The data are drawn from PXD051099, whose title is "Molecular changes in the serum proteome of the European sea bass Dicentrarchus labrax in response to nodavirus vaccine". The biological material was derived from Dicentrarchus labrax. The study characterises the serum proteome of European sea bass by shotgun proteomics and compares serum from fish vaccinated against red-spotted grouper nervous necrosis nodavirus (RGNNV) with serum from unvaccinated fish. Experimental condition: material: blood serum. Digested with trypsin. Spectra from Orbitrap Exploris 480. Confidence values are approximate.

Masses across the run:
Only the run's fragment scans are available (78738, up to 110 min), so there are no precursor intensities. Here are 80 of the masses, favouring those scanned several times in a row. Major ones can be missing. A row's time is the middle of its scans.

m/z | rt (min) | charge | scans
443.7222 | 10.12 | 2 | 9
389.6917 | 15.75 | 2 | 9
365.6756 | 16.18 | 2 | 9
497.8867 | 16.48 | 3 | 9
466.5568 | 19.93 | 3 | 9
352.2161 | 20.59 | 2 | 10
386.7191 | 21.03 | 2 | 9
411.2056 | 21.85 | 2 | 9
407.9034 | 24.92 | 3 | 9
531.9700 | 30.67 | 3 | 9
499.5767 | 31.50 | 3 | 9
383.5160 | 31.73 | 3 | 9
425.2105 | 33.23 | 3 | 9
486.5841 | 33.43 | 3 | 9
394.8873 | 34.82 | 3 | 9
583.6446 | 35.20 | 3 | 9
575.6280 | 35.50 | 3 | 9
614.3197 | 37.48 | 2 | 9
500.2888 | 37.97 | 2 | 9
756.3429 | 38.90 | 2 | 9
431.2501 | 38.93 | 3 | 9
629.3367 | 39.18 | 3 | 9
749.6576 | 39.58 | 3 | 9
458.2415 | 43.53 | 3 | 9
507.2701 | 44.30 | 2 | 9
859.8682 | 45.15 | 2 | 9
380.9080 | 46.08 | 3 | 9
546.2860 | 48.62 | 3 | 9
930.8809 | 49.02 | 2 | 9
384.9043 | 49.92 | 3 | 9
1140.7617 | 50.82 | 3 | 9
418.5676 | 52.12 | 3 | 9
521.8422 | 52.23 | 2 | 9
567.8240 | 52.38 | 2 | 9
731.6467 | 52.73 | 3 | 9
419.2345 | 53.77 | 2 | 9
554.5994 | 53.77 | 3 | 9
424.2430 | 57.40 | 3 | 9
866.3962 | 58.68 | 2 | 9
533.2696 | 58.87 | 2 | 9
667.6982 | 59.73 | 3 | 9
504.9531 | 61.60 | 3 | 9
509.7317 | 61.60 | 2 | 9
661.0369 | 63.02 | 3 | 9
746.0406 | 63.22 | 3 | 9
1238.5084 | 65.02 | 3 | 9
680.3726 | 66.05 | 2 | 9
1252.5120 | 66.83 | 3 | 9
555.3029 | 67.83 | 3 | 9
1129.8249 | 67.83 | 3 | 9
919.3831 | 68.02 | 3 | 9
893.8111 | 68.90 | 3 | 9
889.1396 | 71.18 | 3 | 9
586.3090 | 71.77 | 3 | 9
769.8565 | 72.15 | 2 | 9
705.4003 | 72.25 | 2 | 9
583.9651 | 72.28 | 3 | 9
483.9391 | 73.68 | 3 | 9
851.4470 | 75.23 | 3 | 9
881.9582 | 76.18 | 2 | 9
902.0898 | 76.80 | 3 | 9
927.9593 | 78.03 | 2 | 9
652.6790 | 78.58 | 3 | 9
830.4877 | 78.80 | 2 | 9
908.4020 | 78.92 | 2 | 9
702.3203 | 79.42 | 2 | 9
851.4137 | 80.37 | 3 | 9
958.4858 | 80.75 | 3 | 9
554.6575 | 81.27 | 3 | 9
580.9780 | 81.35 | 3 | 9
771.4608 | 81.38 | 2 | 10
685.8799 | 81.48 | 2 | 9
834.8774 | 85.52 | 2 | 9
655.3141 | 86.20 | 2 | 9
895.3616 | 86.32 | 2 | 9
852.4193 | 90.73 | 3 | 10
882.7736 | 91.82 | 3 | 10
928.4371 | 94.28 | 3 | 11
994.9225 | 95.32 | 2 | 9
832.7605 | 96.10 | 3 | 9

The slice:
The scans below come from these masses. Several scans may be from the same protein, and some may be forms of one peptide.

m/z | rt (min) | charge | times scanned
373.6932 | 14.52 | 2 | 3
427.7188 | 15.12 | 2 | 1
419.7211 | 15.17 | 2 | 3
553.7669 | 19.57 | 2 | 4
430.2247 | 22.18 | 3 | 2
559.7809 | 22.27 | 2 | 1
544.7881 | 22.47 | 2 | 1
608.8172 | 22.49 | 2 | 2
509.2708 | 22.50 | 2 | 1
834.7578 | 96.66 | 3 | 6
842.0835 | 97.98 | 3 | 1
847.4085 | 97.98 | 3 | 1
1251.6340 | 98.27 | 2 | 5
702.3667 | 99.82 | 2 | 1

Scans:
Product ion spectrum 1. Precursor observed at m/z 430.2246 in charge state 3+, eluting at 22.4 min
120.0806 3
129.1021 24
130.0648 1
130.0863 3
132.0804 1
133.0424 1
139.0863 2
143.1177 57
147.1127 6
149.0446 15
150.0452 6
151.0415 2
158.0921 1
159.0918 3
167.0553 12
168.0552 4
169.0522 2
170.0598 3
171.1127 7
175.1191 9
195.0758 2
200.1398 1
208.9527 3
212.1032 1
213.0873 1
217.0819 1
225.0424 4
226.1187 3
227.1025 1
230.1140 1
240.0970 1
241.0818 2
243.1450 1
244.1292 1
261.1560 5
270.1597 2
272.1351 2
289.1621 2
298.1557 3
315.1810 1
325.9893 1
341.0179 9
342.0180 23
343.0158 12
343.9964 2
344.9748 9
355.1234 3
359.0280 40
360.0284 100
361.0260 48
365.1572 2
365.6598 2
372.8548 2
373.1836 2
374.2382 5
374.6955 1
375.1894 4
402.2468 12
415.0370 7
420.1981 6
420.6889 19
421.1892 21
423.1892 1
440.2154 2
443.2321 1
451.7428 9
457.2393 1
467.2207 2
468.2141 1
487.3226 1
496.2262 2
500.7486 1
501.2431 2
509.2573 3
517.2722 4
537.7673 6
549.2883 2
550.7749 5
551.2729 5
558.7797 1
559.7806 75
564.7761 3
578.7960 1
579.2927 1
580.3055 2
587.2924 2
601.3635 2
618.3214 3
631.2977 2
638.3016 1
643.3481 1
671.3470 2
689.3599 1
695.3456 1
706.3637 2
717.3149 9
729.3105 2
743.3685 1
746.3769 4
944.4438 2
Best match: GITDRGATDINR
Match confidence: near certain, 99%
Alternatives: none
Annotated peaks: 175.1191: y1 +R | 289.1621: y2 +N | 402.2468: y3 +I | 517.2722: y4 +D | 618.3214: y5 +T | 689.3599: y6 +A | 746.3769: y7 +G | 451.7428: y8^2+ +R | 509.2573: y9^2+ +D | 559.7806: y10^2+ +T | 171.1127: b2 +GI | 671.3470: b7 | 158.0921: y1-NH3 | 272.1351: y2-NH3 | 443.2321: y8-NH3^2+ | 550.7749: y10-H2O^2+ | 551.2729: y10-NH3^2+ | 143.1177: a2 | 643.3481: a7 | 212.1032: internal GAT-H2O | 230.1140: internal GAT | 373.1836: internal TDR

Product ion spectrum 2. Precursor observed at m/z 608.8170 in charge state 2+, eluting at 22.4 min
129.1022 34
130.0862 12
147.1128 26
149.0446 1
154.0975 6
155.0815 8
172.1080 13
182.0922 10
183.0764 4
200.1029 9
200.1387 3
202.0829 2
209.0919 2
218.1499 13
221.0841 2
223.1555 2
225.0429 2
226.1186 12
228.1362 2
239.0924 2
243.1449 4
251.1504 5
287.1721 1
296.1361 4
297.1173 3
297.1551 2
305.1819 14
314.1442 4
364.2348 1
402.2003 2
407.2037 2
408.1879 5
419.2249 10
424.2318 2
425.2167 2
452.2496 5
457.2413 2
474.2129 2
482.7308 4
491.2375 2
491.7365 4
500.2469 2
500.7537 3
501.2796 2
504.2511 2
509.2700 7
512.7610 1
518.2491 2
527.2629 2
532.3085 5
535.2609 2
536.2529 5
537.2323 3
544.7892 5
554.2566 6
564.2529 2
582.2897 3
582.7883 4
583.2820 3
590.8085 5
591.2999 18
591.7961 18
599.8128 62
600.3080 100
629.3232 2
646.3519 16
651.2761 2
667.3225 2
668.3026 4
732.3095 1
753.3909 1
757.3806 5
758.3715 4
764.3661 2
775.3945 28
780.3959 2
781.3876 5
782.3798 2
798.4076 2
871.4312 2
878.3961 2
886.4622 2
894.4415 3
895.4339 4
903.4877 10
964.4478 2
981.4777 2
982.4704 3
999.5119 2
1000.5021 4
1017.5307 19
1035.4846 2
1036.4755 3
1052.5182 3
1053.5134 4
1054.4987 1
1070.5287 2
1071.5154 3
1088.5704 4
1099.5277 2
Best match: QANKENLNSAK
Match confidence: near certain, 99%
Alternatives: none
Annotated peaks: 147.1128: y1 +K | 218.1499: y2 +A | 305.1819: y3 +S | 419.2249: y4 +N | 532.3085: y5 +L | 646.3519: y6 +N | 775.3945: y7 +E | 903.4877: y8 +K | 452.2496: y8^2+ | 1017.5307: y9 +N | 509.2700: y9^2+ | 1088.5704: y10 +A | 544.7892: y10^2+ | 200.1029: b2 +QA | 314.1442: b3 +N | 798.4076: b7 | 500.2469: b9^2+ +NS | 1070.5287: b10 +A | 129.1022: y1-H2O | 130.0862: y1-NH3 | 200.1387: y2-H2O | 287.1721: y3-H2O | 402.2003: y4-NH3 | 629.3232: y6-NH3 | 757.3806: y7-H2O | 758.3715: y7-NH3 | 886.4622: y8-NH3 | 1000.5021: y9-NH3 | 500.7537: y9-NH3^2+ | 182.0922: b2-H2O | 183.0764: b2-NH3 | 296.1361: b3-H2O | 297.1173: b3-NH3 | 424.2318: b4-H2O | 425.2167: b4-NH3 | 554.2566: b5-NH3 | 667.3225: b6-H2O | 668.3026: b6-NH3 | 780.3959: b7-H2O | 781.3876: b7-NH3 | 894.4415: b8-H2O | 895.4339: b8-NH3 | 981.4777: b9-H2O | 491.2375: b9-H2O^2+ | 491.7365: b9-NH3^2+ | 1052.5182: b10-H2O | 172.1080: a2 | 599.8128: parent-H2O^2+ | 600.3080: parent-NH3^2+ | 202.0829: internal NS | 228.1362: internal NL | 243.1449: internal NK

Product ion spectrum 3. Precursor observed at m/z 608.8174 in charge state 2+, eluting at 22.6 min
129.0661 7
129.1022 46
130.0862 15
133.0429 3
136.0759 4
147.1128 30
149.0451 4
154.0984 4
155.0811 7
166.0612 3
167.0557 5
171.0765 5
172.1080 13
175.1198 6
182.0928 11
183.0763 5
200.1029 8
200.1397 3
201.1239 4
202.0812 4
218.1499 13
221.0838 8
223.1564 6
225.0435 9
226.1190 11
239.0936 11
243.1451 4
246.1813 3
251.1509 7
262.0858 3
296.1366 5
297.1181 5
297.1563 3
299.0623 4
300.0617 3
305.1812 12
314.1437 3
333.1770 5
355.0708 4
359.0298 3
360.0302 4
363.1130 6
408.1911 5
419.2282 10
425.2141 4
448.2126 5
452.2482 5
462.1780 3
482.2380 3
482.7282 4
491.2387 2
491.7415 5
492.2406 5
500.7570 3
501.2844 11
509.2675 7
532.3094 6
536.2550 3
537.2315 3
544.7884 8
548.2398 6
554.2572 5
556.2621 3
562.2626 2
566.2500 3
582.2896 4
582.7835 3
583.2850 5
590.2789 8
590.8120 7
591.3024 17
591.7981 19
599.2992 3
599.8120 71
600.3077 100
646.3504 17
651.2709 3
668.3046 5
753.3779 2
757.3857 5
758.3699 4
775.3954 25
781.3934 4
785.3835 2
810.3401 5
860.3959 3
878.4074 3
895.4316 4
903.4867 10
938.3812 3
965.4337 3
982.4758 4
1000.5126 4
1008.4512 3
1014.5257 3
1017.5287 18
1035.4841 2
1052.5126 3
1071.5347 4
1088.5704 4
Same precursor as scan 2 and at about the same time. Shared peaks include that scan's y6, y7, y8, y8^2+, y9, y9^2+, y10 and y10^2+.
Best match: QANKENLNSAK
Match confidence: near certain, 99%
Alternatives: none
Annotated peaks: 147.1128: y1 +K | 218.1499: y2 +A | 305.1812: y3 +S | 419.2282: y4 +N | 532.3094: y5 +L | 646.3504: y6 +N | 775.3954: y7 +E | 903.4867: y8 +K | 452.2482: y8^2+ | 1017.5287: y9 +N | 509.2675: y9^2+ | 1088.5704: y10 +A | 544.7884: y10^2+ | 200.1029: b2 +QA | 314.1437: b3 +N | 129.1022: y1-H2O | 130.0862: y1-NH3 | 200.1397: y2-H2O | 201.1239: y2-NH3 | 757.3857: y7-H2O | 758.3699: y7-NH3 | 1000.5126: y9-NH3 | 500.7570: y9-NH3^2+ | 1071.5347: y10-NH3 | 182.0928: b2-H2O | 183.0763: b2-NH3 | 296.1366: b3-H2O | 297.1181: b3-NH3 | 425.2141: b4-NH3 | 554.2572: b5-NH3 | 668.3046: b6-NH3 | 895.4316: b8-NH3 | 448.2126: b8-NH3^2+ | 491.2387: b9-H2O^2+ | 1052.5126: b10-H2O | 172.1080: a2 | 599.8120: parent-H2O^2+ | 600.3077: parent-NH3^2+ | 202.0812: internal NS | 243.1451: internal NK

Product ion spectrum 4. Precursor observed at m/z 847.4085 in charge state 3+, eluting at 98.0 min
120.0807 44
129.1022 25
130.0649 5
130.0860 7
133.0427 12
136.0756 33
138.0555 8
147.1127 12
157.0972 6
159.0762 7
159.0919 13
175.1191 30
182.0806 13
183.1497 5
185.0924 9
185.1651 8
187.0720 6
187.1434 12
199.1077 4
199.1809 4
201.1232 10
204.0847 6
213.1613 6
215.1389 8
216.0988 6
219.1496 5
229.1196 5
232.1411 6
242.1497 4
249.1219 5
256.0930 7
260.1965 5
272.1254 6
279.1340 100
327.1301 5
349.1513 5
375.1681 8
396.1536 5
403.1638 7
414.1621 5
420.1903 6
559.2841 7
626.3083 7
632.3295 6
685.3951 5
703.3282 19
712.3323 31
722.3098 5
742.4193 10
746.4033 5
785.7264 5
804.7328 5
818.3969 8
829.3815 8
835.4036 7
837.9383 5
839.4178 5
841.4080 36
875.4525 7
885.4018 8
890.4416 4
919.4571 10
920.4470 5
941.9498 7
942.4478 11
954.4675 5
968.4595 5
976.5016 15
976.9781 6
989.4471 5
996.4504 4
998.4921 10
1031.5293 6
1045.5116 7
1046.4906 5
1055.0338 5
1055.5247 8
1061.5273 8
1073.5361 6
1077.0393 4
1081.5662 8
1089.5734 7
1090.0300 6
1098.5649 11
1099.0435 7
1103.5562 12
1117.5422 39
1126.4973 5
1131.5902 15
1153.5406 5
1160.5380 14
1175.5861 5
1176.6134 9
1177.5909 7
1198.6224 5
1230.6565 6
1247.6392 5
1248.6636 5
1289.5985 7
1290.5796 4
Best match: EGSASILILLTDGDPTTGETNLER plus a potassium ion in place of a proton (+37.956 Da), site not determined
Match confidence: very likely, 90%
Alternatives: none
Annotated peaks: 175.1191: y1 +R | 632.3295: y5 | 818.3969: y7 +GE | 919.4571: y8 +T | 1117.5422: y10 +PT | 559.2841: y10^2+ | 1289.5985: y12 +GD | 885.4018: y16^2+ | 941.9498: y17^2+ +I | 998.4921: y18^2+ +L | 1055.0338: y19^2+ +I | 1098.5649: y20^2+ +S | 1177.5909: y22^2+ +SA | 187.0720: b2 +EG | 1090.0300: y20-NH3^2+ | 256.0930: b3-H2O | 327.1301: b4-H2O | 414.1621: b5-H2O | 159.0762: a2 | 841.4080: parent-H2O^3+ | 216.0988: internal GSA | 942.4478: y17^2+ 13C

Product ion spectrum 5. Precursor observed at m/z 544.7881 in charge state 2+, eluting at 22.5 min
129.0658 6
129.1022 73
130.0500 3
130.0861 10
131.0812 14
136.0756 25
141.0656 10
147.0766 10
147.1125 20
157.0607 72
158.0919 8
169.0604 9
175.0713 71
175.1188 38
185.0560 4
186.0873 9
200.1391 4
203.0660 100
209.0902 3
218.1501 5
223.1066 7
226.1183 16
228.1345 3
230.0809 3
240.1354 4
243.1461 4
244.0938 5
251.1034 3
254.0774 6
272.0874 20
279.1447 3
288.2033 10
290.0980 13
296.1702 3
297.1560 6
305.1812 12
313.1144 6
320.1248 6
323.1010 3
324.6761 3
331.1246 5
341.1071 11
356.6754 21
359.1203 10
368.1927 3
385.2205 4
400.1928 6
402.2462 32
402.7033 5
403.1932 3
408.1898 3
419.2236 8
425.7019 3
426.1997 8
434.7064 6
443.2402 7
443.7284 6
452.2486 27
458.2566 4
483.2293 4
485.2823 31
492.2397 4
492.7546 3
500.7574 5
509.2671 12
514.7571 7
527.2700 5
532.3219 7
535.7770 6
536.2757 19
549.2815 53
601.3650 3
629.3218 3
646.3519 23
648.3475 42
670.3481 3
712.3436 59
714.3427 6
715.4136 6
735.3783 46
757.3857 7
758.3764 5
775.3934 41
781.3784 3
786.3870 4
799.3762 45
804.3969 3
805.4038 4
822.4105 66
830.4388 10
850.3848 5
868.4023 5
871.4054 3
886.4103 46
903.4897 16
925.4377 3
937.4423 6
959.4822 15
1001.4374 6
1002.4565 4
Against scan 2, the neutral mass is about 128.06 Da lighter. Shared peaks include that scan's y2, y3, y4, y6, y7, y8, y8^2+ and y9^2+. Moved by the same mass: scan 2's b3 to 186.0873 (b2 here), b7 to 670.3481 (b6 here).
Best match: ANKENLNSAK
Match confidence: near certain, 99%
Alternatives: none
Annotated peaks: 147.1125: y1 +K | 218.1501: y2 +A | 305.1812: y3 +S | 419.2236: y4 +N | 646.3519: y6 +NL | 775.3934: y7 +E | 903.4897: y8 +K | 452.2486: y8^2+ | 509.2671: y9^2+ +N | 186.0873: b2 +AN | 670.3481: b6 | 129.1022: y1-H2O | 130.0861: y1-NH3 | 200.1391: y2-H2O | 629.3218: y6-NH3 | 757.3857: y7-H2O | 443.2402: y8-H2O^2+ | 500.7574: y9-NH3^2+ | 169.0604: b2-NH3 | 296.1702: b3-H2O | 297.1560: b3-NH3 | 426.1997: b4-NH3 | 925.4377: b9-NH3 | 158.0919: a2 | 535.7770: parent-H2O^2+ | 536.2757: parent-NH3^2+

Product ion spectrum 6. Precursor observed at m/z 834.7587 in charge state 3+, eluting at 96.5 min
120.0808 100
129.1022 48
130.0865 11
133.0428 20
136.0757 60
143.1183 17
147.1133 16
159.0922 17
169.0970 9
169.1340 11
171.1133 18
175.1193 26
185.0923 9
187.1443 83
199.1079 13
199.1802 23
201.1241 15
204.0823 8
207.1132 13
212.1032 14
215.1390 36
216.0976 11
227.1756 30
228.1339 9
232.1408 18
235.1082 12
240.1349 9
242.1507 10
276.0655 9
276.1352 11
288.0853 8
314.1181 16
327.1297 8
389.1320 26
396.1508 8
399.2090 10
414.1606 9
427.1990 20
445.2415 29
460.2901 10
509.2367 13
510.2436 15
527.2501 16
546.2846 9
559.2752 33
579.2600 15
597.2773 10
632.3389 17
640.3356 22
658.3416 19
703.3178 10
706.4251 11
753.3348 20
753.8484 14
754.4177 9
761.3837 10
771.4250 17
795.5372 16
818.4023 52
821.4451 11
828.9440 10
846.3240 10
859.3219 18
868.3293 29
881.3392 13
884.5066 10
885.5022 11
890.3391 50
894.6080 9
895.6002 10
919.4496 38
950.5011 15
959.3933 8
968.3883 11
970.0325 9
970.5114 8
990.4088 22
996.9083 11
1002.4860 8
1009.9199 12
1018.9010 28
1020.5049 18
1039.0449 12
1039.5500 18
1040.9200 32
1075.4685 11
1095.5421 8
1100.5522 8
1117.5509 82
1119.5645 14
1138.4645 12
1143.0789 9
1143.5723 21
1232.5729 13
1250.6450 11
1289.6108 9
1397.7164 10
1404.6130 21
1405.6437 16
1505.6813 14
Against scan 4, this peptide measures about 37.95 Da lighter. Recurring here: scan 4's y1, y5, y7, y8, y10, y10^2+ and y12.
Best match: EGSASILILLTDGDPTTGETNLER
Match confidence: near certain, 99%
Alternatives: none
Annotated peaks: 175.1193: y1 +R | 632.3389: y5 | 761.3837: y6 +E | 818.4023: y7 +G | 919.4496: y8 +T | 1020.5049: y9 +T | 1117.5509: y10 +P | 559.2752: y10^2+ | 1232.5729: y11 +D | 1289.6108: y12 +G | 1404.6130: y13 +D | 1505.6813: y14 +T | 753.3348: y14^2+ | 658.3416: b7 | 771.4250: b8 +I | 884.5066: b9 +L | 1002.4860: y9-H2O | 970.5114: y18-H2O^2+ | 327.1297: b4-H2O | 414.1606: b5-H2O | 527.2501: b6-H2O | 640.3356: b7-H2O | 216.0976: internal GSA | 288.0853: internal DGD | 389.1320: internal TDGD | 885.5022: b9 13C

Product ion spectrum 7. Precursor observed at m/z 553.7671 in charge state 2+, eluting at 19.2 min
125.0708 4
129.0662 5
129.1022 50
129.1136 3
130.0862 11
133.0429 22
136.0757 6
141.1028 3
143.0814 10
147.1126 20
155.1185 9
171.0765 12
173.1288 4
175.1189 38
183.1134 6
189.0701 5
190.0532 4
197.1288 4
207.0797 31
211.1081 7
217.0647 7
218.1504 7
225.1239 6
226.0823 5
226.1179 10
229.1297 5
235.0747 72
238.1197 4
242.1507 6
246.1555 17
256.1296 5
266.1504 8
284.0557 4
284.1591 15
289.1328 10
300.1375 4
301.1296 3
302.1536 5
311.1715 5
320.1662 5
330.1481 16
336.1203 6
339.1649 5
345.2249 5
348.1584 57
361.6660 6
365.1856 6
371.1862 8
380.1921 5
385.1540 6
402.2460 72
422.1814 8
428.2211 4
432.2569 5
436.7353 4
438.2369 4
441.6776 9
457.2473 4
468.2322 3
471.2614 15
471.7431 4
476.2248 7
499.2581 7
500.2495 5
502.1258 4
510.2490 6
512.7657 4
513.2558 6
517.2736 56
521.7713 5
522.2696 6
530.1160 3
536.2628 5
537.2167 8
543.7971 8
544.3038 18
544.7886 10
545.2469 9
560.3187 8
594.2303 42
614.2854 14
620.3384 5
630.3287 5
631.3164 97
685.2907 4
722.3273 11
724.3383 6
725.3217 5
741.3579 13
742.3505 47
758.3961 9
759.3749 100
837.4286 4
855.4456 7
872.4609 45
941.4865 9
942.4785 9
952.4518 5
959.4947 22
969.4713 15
Best match: M[+15.9949]SLQNN[+0.9840]GVAR
Match confidence: near certain, 99%
Alternatives: none
Annotated peaks: 175.1189: y1 +R | 246.1555: y2 +A | 345.2249: y3 +V | 402.2460: y4 +G | 517.2736: y5 +N[+0.9840] | 631.3164: y6 +N | 759.3749: y7 +Q | 380.1921: y7^2+ | 872.4609: y8 +L | 436.7353: y8^2+ | 959.4947: y9 +S | 235.0747: b2 +M[+15.9949]S | 348.1584: b3 +L | 229.1297: y2-NH3 | 500.2495: y5-NH3 | 614.2854: y6-NH3 | 742.3505: y7-NH3 | 428.2211: y8-NH3^2+ | 941.4865: y9-H2O | 171.0765: b2-CH4SO | 217.0647: b2-H2O | 284.1591: b3-CH4SO | 330.1481: b3-H2O | 207.0797: a2 | 320.1662: a3 | 521.7713: parent-CH4SO^2+ | 242.1507: internal LQ | 129.1136: immonium R | 522.2696: parent-CH4SO^2+ 13C

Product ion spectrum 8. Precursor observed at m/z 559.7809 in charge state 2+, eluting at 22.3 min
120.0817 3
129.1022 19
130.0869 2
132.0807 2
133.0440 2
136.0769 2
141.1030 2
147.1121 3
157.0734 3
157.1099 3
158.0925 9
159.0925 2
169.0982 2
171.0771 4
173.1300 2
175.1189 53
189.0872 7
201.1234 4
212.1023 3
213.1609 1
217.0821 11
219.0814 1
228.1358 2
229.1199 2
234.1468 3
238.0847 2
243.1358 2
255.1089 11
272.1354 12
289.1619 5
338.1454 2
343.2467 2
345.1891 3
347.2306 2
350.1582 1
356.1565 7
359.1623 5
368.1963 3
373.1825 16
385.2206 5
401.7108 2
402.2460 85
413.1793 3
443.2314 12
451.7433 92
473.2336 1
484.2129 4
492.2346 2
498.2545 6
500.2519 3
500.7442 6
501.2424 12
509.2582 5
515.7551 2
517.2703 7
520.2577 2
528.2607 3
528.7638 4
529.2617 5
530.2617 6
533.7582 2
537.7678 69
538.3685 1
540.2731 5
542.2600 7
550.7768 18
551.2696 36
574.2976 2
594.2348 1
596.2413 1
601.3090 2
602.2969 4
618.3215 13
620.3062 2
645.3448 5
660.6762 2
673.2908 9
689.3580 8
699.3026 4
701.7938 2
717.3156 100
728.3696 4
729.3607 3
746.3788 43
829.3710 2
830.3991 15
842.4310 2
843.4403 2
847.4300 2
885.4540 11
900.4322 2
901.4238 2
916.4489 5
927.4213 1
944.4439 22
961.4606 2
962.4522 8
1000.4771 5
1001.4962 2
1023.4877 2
Against scan 1, the neutral mass is about 170.10 Da lighter. Shared peaks include that scan's y2, y3, y4, y5, y6, y7, y8^2+ and y9^2+. Moved by the same mass: that scan's b7 to 501.2424 (b5 here).
Best match: TDRGATDINR
Match confidence: near certain, 99%
Alternatives: none
Annotated peaks: 175.1189: y1 +R | 289.1619: y2 +N | 402.2460: y3 +I | 517.2703: y4 +D | 618.3215: y5 +T | 689.3580: y6 +A | 746.3788: y7 +G | 451.7433: y8^2+ +R | 509.2582: y9^2+ +D | 217.0821: b2 +TD | 373.1825: b3 +R | 501.2424: b5 +GA | 717.3156: b7 +TD | 359.1623: b7^2+ | 830.3991: b8 +I | 944.4439: b9 +N | 157.1099: y1-H2O | 158.0925: y1-NH3 | 272.1354: y2-NH3 | 385.2206: y3-NH3 | 500.2519: y4-NH3 | 728.3696: y7-H2O | 885.4540: y8-NH3 | 443.2314: y8-NH3^2+ | 1000.4771: y9-NH3 | 500.7442: y9-NH3^2+ | 356.1565: b3-NH3 | 413.1793: b4-NH3 | 484.2129: b5-NH3 | 699.3026: b7-H2O | 350.1582: b7-H2O^2+ | 927.4213: b9-NH3 | 189.0872: a2 | 916.4489: a9 | 550.7768: parent-H2O^2+ | 551.2696: parent-NH3^2+ | 201.1234: internal DI-CO | 228.1358: internal IN | 229.1199: internal DI

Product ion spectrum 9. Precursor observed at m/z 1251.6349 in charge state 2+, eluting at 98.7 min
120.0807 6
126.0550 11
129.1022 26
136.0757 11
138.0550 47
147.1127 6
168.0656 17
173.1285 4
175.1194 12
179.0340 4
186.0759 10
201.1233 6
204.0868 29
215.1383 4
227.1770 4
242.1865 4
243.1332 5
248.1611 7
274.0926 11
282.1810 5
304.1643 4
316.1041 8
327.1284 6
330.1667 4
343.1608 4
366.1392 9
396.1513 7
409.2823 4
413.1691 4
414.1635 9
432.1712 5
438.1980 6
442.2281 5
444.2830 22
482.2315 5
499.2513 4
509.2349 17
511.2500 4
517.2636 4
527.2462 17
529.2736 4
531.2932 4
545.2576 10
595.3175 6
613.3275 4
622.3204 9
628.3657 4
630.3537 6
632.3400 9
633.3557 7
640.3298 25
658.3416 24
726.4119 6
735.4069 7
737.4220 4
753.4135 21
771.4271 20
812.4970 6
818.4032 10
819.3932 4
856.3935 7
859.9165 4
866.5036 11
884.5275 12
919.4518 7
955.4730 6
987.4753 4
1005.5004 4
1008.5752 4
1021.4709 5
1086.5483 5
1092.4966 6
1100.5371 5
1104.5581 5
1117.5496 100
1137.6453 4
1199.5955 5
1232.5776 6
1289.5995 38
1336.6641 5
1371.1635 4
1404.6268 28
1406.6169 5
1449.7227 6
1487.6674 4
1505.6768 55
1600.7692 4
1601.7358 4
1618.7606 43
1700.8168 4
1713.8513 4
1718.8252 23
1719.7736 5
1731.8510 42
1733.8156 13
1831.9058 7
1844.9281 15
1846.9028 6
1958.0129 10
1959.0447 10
Same neutral mass as scan 6, in a different charge state, but 2 min later. Recurring here: scan 6's y5, y7, y8, y10, y11, y12, y13 and y14.
Best match: EGSASILILLTDGDPTTGETNLER
Match confidence: near certain, 99%
Alternatives: none
Annotated peaks: 175.1194: y1 +R | 304.1643: y2 +E | 531.2932: y4 +NL | 632.3400: y5 +T | 818.4032: y7 +GE | 919.4518: y8 +T | 1117.5496: y10 +PT | 1232.5776: y11 +D | 1289.5995: y12 +G | 1404.6268: y13 +D | 1505.6768: y14 +T | 1618.7606: y15 +L | 1731.8510: y16 +L | 1844.9281: y17 +I | 1958.0129: y18 +L | 432.1712: b5 | 545.2576: b6 +I | 658.3416: b7 +L | 771.4271: b8 +I | 1487.6674: y14-H2O | 1601.7358: y15-NH3 | 327.1284: b4-H2O | 414.1635: b5-H2O | 527.2462: b6-H2O | 640.3298: b7-H2O | 753.4135: b8-H2O | 866.5036: b9-H2O | 517.2636: a6 | 173.1285: internal SI-CO | 201.1233: internal SI | 215.1383: internal LT | 227.1770: internal IL | 243.1332: internal LE | 330.1667: internal LTD

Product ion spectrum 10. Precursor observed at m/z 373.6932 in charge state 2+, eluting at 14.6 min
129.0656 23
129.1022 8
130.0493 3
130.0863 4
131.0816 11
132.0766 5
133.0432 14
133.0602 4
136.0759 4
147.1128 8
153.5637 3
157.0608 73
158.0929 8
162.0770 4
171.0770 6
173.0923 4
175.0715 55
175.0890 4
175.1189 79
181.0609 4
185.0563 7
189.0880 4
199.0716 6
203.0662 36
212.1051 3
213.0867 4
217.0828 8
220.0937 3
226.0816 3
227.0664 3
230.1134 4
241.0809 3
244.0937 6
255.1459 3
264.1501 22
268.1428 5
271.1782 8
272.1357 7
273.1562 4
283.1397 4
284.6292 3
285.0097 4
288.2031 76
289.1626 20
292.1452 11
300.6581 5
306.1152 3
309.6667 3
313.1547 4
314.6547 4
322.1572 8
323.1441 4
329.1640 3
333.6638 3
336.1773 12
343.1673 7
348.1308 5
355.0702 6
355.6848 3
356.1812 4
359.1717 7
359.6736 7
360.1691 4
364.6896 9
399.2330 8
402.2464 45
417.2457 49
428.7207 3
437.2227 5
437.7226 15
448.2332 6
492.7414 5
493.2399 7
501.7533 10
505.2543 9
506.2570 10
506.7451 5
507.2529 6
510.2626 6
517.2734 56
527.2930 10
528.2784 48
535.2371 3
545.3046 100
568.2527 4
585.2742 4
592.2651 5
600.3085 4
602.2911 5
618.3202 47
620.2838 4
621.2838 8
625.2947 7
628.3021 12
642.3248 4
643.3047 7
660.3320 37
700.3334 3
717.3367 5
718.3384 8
Relative to scan 8, the neutral mass is about 372.18 Da lighter. Recurring here: scan 8's y1, y2, y3, y4 and y5. Shifted by that mass: that scan's b5 to 129.0656 (b2 here).
Best match: GATDINR
Match confidence: likely, 65%
Alternatives: none
Annotated peaks: 175.1189: y1 +R | 289.1626: y2 +N | 402.2464: y3 +I | 517.2734: y4 +D | 618.3202: y5 +T | 309.6667: y5^2+ | 129.0656: b2 +GA | 230.1134: b3 +T | 158.0929: y1-NH3 | 272.1357: y2-NH3 | 600.3085: y5-H2O | 300.6581: y5-H2O^2+ | 336.1773: y6-H2O^2+ | 212.1051: b3-H2O | 364.6896: parent-H2O^2+
Probably mixed in: NQRPDGC[+57.0215]IR/3 at m/z 372.52, with 288.2031: y2 | 448.2332: y3 | 505.2543: y4 | 620.2838: y5 | 717.3367: y6

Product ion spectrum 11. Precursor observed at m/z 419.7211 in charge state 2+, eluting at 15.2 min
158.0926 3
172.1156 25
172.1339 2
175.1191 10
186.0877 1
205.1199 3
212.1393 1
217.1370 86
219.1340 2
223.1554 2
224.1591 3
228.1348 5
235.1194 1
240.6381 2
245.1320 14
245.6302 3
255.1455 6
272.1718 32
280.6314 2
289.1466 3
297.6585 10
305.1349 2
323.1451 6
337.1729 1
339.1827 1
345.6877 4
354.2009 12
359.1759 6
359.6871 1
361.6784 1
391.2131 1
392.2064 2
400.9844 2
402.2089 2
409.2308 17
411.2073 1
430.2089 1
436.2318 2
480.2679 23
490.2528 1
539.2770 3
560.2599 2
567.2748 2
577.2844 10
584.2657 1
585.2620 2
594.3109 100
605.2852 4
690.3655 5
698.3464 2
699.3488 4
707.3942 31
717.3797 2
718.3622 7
Best match: MLNAHPR
Match confidence: near certain, 99%
Alternatives: none
Annotated peaks: 175.1191: y1 +R | 272.1718: y2 +P | 409.2308: y3 +H | 480.2679: y4 +A | 240.6381: y4^2+ | 594.3109: y5 +N | 297.6585: y5^2+ | 707.3942: y6 +L | 354.2009: y6^2+ | 245.1320: b2 +ML | 359.1759: b3 +N | 430.2089: b4 +A | 567.2748: b5 +H | 158.0926: y1-NH3 | 255.1455: y2-NH3 | 392.2064: y3-NH3 | 577.2844: y5-NH3 | 289.1466: y5-NH3^2+ | 690.3655: y6-NH3 | 345.6877: y6-NH3^2+ | 217.1370: a2 | 539.2770: a5 | 411.2073: parent-NH3^2+ | 186.0877: internal NA | 228.1348: internal LN | 235.1194: internal HP | 323.1451: internal NAH | 436.2318: internal LNAH

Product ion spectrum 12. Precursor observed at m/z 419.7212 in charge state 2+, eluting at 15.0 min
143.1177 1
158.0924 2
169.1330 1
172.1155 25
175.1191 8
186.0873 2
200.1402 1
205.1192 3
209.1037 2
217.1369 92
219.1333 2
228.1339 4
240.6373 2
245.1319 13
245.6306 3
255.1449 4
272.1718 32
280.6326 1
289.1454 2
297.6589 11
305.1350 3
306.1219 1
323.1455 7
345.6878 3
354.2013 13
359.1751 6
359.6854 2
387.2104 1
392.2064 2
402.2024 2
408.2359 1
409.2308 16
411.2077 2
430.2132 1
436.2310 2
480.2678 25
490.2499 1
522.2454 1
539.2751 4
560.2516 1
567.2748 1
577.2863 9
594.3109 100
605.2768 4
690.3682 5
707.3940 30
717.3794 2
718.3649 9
Same precursor as scan 11 and at about the same time. Recurring here: scan 11's y2, y3, y4, y4^2+, y5, y5^2+, y6 and y6^2+.
Best match: MLNAHPR
Match confidence: near certain, 99%
Alternatives: none
Annotated peaks: 175.1191: y1 +R | 272.1718: y2 +P | 409.2308: y3 +H | 480.2678: y4 +A | 240.6373: y4^2+ | 594.3109: y5 +N | 297.6589: y5^2+ | 707.3940: y6 +L | 354.2013: y6^2+ | 245.1319: b2 +ML | 359.1751: b3 +N | 430.2132: b4 +A | 567.2748: b5 +H | 158.0924: y1-NH3 | 255.1449: y2-NH3 | 392.2064: y3-NH3 | 577.2863: y5-NH3 | 289.1454: y5-NH3^2+ | 690.3682: y6-NH3 | 345.6878: y6-NH3^2+ | 217.1369: a2 | 539.2751: a5 | 411.2077: parent-NH3^2+ | 186.0873: internal NA | 200.1402: internal LN-CO | 209.1037: internal AH | 228.1339: internal LN | 323.1455: internal NAH | 436.2310: internal LNAH

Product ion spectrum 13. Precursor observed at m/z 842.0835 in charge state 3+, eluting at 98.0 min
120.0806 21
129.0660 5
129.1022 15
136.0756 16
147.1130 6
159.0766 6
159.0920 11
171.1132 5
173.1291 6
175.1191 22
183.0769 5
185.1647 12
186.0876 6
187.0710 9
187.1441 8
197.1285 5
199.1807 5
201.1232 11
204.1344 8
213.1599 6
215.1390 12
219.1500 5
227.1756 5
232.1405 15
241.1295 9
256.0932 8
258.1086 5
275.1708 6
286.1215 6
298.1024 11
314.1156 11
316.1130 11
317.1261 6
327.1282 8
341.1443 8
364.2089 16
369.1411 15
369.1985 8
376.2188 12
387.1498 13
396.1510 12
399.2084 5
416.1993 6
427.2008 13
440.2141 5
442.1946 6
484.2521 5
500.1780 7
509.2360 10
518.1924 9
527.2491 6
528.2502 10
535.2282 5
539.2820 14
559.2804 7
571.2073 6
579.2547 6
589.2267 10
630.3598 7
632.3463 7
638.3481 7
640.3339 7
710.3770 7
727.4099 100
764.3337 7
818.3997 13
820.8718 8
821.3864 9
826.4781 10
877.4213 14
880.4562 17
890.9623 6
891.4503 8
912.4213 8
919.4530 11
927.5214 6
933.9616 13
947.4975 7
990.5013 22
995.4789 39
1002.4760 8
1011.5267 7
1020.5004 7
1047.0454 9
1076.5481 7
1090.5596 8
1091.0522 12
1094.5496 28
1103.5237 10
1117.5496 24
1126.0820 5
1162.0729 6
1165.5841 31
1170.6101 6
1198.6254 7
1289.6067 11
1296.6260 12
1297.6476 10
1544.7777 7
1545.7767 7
Against scan 9, this peptide measures about 21.97 Da heavier. The peaks in common include that scan's y1, y5, y7, y8, y10 and y12.
Best match: EGSASILILLTDGDPTTGETNLER with a sodium ion in place of a proton (+21.982 Da) (unlocalised)
Match confidence: very likely, 90%
Alternatives: none
Annotated peaks: 175.1191: y1 +R | 632.3463: y5 | 818.3997: y7 +GE | 919.4530: y8 +T | 1020.5004: y9 +T | 1117.5496: y10 +P | 559.2804: y10^2+ | 1289.6067: y12 +GD | 764.3337: y14^2+ +TD[+21.9819] | 820.8718: y15^2+ +L | 877.4213: y16^2+ +L | 933.9616: y17^2+ +I | 990.5013: y18^2+ +L | 1047.0454: y19^2+ +I | 1090.5596: y20^2+ +S | 1126.0820: y21^2+ +A | 187.0710: b2 +EG | 256.0932: b3-H2O | 327.1282: b4-H2O | 527.2491: b6-H2O | 640.3339: b7-H2O | 159.0766: a2 | 1091.0522: y20^2+ 13C

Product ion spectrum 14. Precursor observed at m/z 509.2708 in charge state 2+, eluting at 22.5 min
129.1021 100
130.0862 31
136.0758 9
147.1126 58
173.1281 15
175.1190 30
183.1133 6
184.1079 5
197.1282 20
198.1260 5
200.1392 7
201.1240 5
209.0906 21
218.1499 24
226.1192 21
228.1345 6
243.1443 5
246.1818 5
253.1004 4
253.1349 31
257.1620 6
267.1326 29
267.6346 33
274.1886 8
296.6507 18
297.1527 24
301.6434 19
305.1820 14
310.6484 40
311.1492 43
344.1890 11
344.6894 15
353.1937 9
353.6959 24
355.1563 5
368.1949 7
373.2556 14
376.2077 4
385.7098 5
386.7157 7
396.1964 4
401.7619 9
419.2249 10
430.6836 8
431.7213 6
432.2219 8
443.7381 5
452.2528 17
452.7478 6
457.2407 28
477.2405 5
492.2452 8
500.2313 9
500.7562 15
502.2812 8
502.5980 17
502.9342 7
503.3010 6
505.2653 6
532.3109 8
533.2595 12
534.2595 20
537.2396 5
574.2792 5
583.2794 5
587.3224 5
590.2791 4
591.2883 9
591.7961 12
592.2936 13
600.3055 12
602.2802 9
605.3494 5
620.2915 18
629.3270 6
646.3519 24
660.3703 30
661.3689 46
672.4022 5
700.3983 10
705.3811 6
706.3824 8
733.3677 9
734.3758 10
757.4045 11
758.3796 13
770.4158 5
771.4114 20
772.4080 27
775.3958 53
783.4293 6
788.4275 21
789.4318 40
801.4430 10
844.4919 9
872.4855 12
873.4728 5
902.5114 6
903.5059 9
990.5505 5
Against scan 5, the neutral mass is about 71.03 Da lighter. Shared peaks include scan 5's y1, y2, y3, y4, y6, y7 and y8^2+.
Best match: NKENLNSAK
Match confidence: near certain, 99%
Alternatives: none
Annotated peaks: 147.1126: y1 +K | 218.1499: y2 +A | 305.1820: y3 +S | 419.2249: y4 +N | 532.3109: y5 +L | 646.3519: y6 +N | 775.3958: y7 +E | 452.2528: y8^2+ +K | 243.1443: b2 +NK | 129.1021: y1-H2O | 130.0862: y1-NH3 | 200.1392: y2-H2O | 201.1240: y2-NH3 | 629.3270: y6-NH3 | 443.7381: y8-NH3^2+ | 226.1192: b2-NH3 | 344.1890: a3 | 500.7562: parent-NH3^2+

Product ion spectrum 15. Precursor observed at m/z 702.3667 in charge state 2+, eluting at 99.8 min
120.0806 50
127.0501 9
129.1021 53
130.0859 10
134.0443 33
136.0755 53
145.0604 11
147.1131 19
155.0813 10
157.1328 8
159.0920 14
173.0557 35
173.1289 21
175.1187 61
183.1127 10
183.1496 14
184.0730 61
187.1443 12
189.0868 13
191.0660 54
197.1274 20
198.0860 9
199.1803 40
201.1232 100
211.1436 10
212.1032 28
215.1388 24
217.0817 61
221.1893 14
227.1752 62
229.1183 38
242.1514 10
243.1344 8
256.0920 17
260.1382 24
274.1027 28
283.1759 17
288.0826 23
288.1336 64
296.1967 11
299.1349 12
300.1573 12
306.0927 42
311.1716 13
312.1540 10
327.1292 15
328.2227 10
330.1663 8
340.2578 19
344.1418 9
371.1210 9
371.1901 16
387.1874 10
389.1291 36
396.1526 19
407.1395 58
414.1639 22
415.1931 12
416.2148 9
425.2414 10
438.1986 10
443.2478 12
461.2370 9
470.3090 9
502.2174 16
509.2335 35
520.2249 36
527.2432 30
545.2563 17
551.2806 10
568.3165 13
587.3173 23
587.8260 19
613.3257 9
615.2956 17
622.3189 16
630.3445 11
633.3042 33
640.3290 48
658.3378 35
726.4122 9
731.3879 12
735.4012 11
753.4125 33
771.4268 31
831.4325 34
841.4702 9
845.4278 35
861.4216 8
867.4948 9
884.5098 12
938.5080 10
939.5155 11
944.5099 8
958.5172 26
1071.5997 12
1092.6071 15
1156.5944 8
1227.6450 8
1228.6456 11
Compared with scan 6, this peptide measures about 1098.54 Da lighter. Shared peaks include that scan's b7, b8 and b9. Shifted by that mass: scan 6's y14 to 407.1395 (y4 here).
Best match: EGSASILILLTDGD
Match confidence: near certain, 99%
Alternatives: none
Annotated peaks: 134.0443: y1 +D | 191.0660: y2 +G | 306.0927: y3 +D | 407.1395: y4 +T | 520.2249: y5 +L | 633.3042: y6 +L | 274.1027: b3 +EGS | 545.2563: b6 +ASI | 658.3378: b7 +L | 771.4268: b8 +I | 884.5098: b9 +L | 173.0557: y2-H2O | 288.0826: y3-H2O | 389.1291: y4-H2O | 502.2174: y5-H2O | 615.2956: y6-H2O | 841.4702: y8-H2O | 256.0920: b3-H2O | 327.1292: b4-H2O | 414.1639: b5-H2O | 527.2432: b6-H2O | 640.3290: b7-H2O | 753.4125: b8-H2O | 630.3445: a7 | 312.1540: internal LTD-H2O | 328.2227: internal LLT | 330.1663: internal LTD | 340.2578: internal ILI | 387.1874: internal LTDG | 443.2478: internal LLTD

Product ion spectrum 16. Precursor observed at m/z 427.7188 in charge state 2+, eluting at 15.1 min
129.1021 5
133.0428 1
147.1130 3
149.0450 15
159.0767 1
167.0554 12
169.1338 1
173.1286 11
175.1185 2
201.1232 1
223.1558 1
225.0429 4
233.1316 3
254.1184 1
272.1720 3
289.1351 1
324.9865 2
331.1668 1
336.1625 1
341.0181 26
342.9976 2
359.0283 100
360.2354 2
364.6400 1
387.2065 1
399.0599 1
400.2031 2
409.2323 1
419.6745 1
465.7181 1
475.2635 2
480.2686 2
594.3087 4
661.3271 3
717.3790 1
Against scan 12, this peptide measures about 16.00 Da heavier. Recurring here: that scan's y1, y2, y3, y4 and y5.
Best match: M[+15.9949]LNAHPR
Match confidence: very likely, 90%
Alternatives: none
Annotated peaks: 175.1185: y1 +R | 272.1720: y2 +P | 409.2323: y3 +H | 480.2686: y4 +A | 594.3087: y5 +N | 233.1316: a2

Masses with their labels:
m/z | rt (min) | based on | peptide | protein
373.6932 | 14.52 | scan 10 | GATDINR (uncertain) | Inter-alpha-trypsin inhibitor heavy chain 3b, tandem duplicate 1 (A0A8P4KPX1), if the peptide is right
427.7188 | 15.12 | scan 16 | M[+15.9949]LNAHPR | Inter-alpha-trypsin inhibitor heavy chain 3b, tandem duplicate 1 (A0A8P4KPX1)
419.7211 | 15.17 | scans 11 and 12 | MLNAHPR | Inter-alpha-trypsin inhibitor heavy chain 3b, tandem duplicate 1 (A0A8P4KPX1)
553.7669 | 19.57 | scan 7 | M[+15.9949]SLQNN[+0.9840]GVAR | Inter-alpha-trypsin inhibitor heavy chain 3b, tandem duplicate 1 (A0A8P4KPX1)
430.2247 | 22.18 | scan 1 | GITDRGATDINR | Inter-alpha-trypsin inhibitor heavy chain 3b, tandem duplicate 1 (A0A8P4KPX1)
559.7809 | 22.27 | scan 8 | TDRGATDINR | Inter-alpha-trypsin inhibitor heavy chain 3b, tandem duplicate 1 (A0A8P4KPX1)
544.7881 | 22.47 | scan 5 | ANKENLNSAK | Inter-alpha-trypsin inhibitor heavy chain 3b, tandem duplicate 1 (A0A8P4KPX1)
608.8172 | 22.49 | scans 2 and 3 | QANKENLNSAK | Inter-alpha-trypsin inhibitor heavy chain 3b, tandem duplicate 1 (A0A8P4KPX1)
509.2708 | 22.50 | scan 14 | NKENLNSAK | Inter-alpha-trypsin inhibitor heavy chain 3b, tandem duplicate 1 (A0A8P4KPX1)
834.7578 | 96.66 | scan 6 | EGSASILILLTDGDPTTGETNLER | Inter-alpha-trypsin inhibitor heavy chain 3b, tandem duplicate 1 (A0A8P4KPX1)
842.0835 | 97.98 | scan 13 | EGSASILILLTDGDPTTGETNLER, carrying a sodium ion in place of a proton (+21.982 Da) at an undetermined site | Inter-alpha-trypsin inhibitor heavy chain 3b, tandem duplicate 1 (A0A8P4KPX1)
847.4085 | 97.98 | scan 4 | EGSASILILLTDGDPTTGETNLER and a potassium ion in place of a proton (+37.956 Da), position not fixed by the fragments | Inter-alpha-trypsin inhibitor heavy chain 3b, tandem duplicate 1 (A0A8P4KPX1)
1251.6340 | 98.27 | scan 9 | EGSASILILLTDGDPTTGETNLER | Inter-alpha-trypsin inhibitor heavy chain 3b, tandem duplicate 1 (A0A8P4KPX1)
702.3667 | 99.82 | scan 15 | EGSASILILLTDGD | Inter-alpha-trypsin inhibitor heavy chain 3b, tandem duplicate 1 (A0A8P4KPX1)

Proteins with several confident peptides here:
- Scans 1, 2, 3, 4, 5, 6, 7, 8, 9, 11, 12, 13, 14, 15 and 16: 9 peptides of Inter-alpha-trypsin inhibitor heavy chain 3b, tandem duplicate 1 (LOC127372346, A0A8P4KPX1). These scans cover residues 322-332, 337-348, 356-386 and 418-427 of its 919 residues. Scan 10 may belong here too.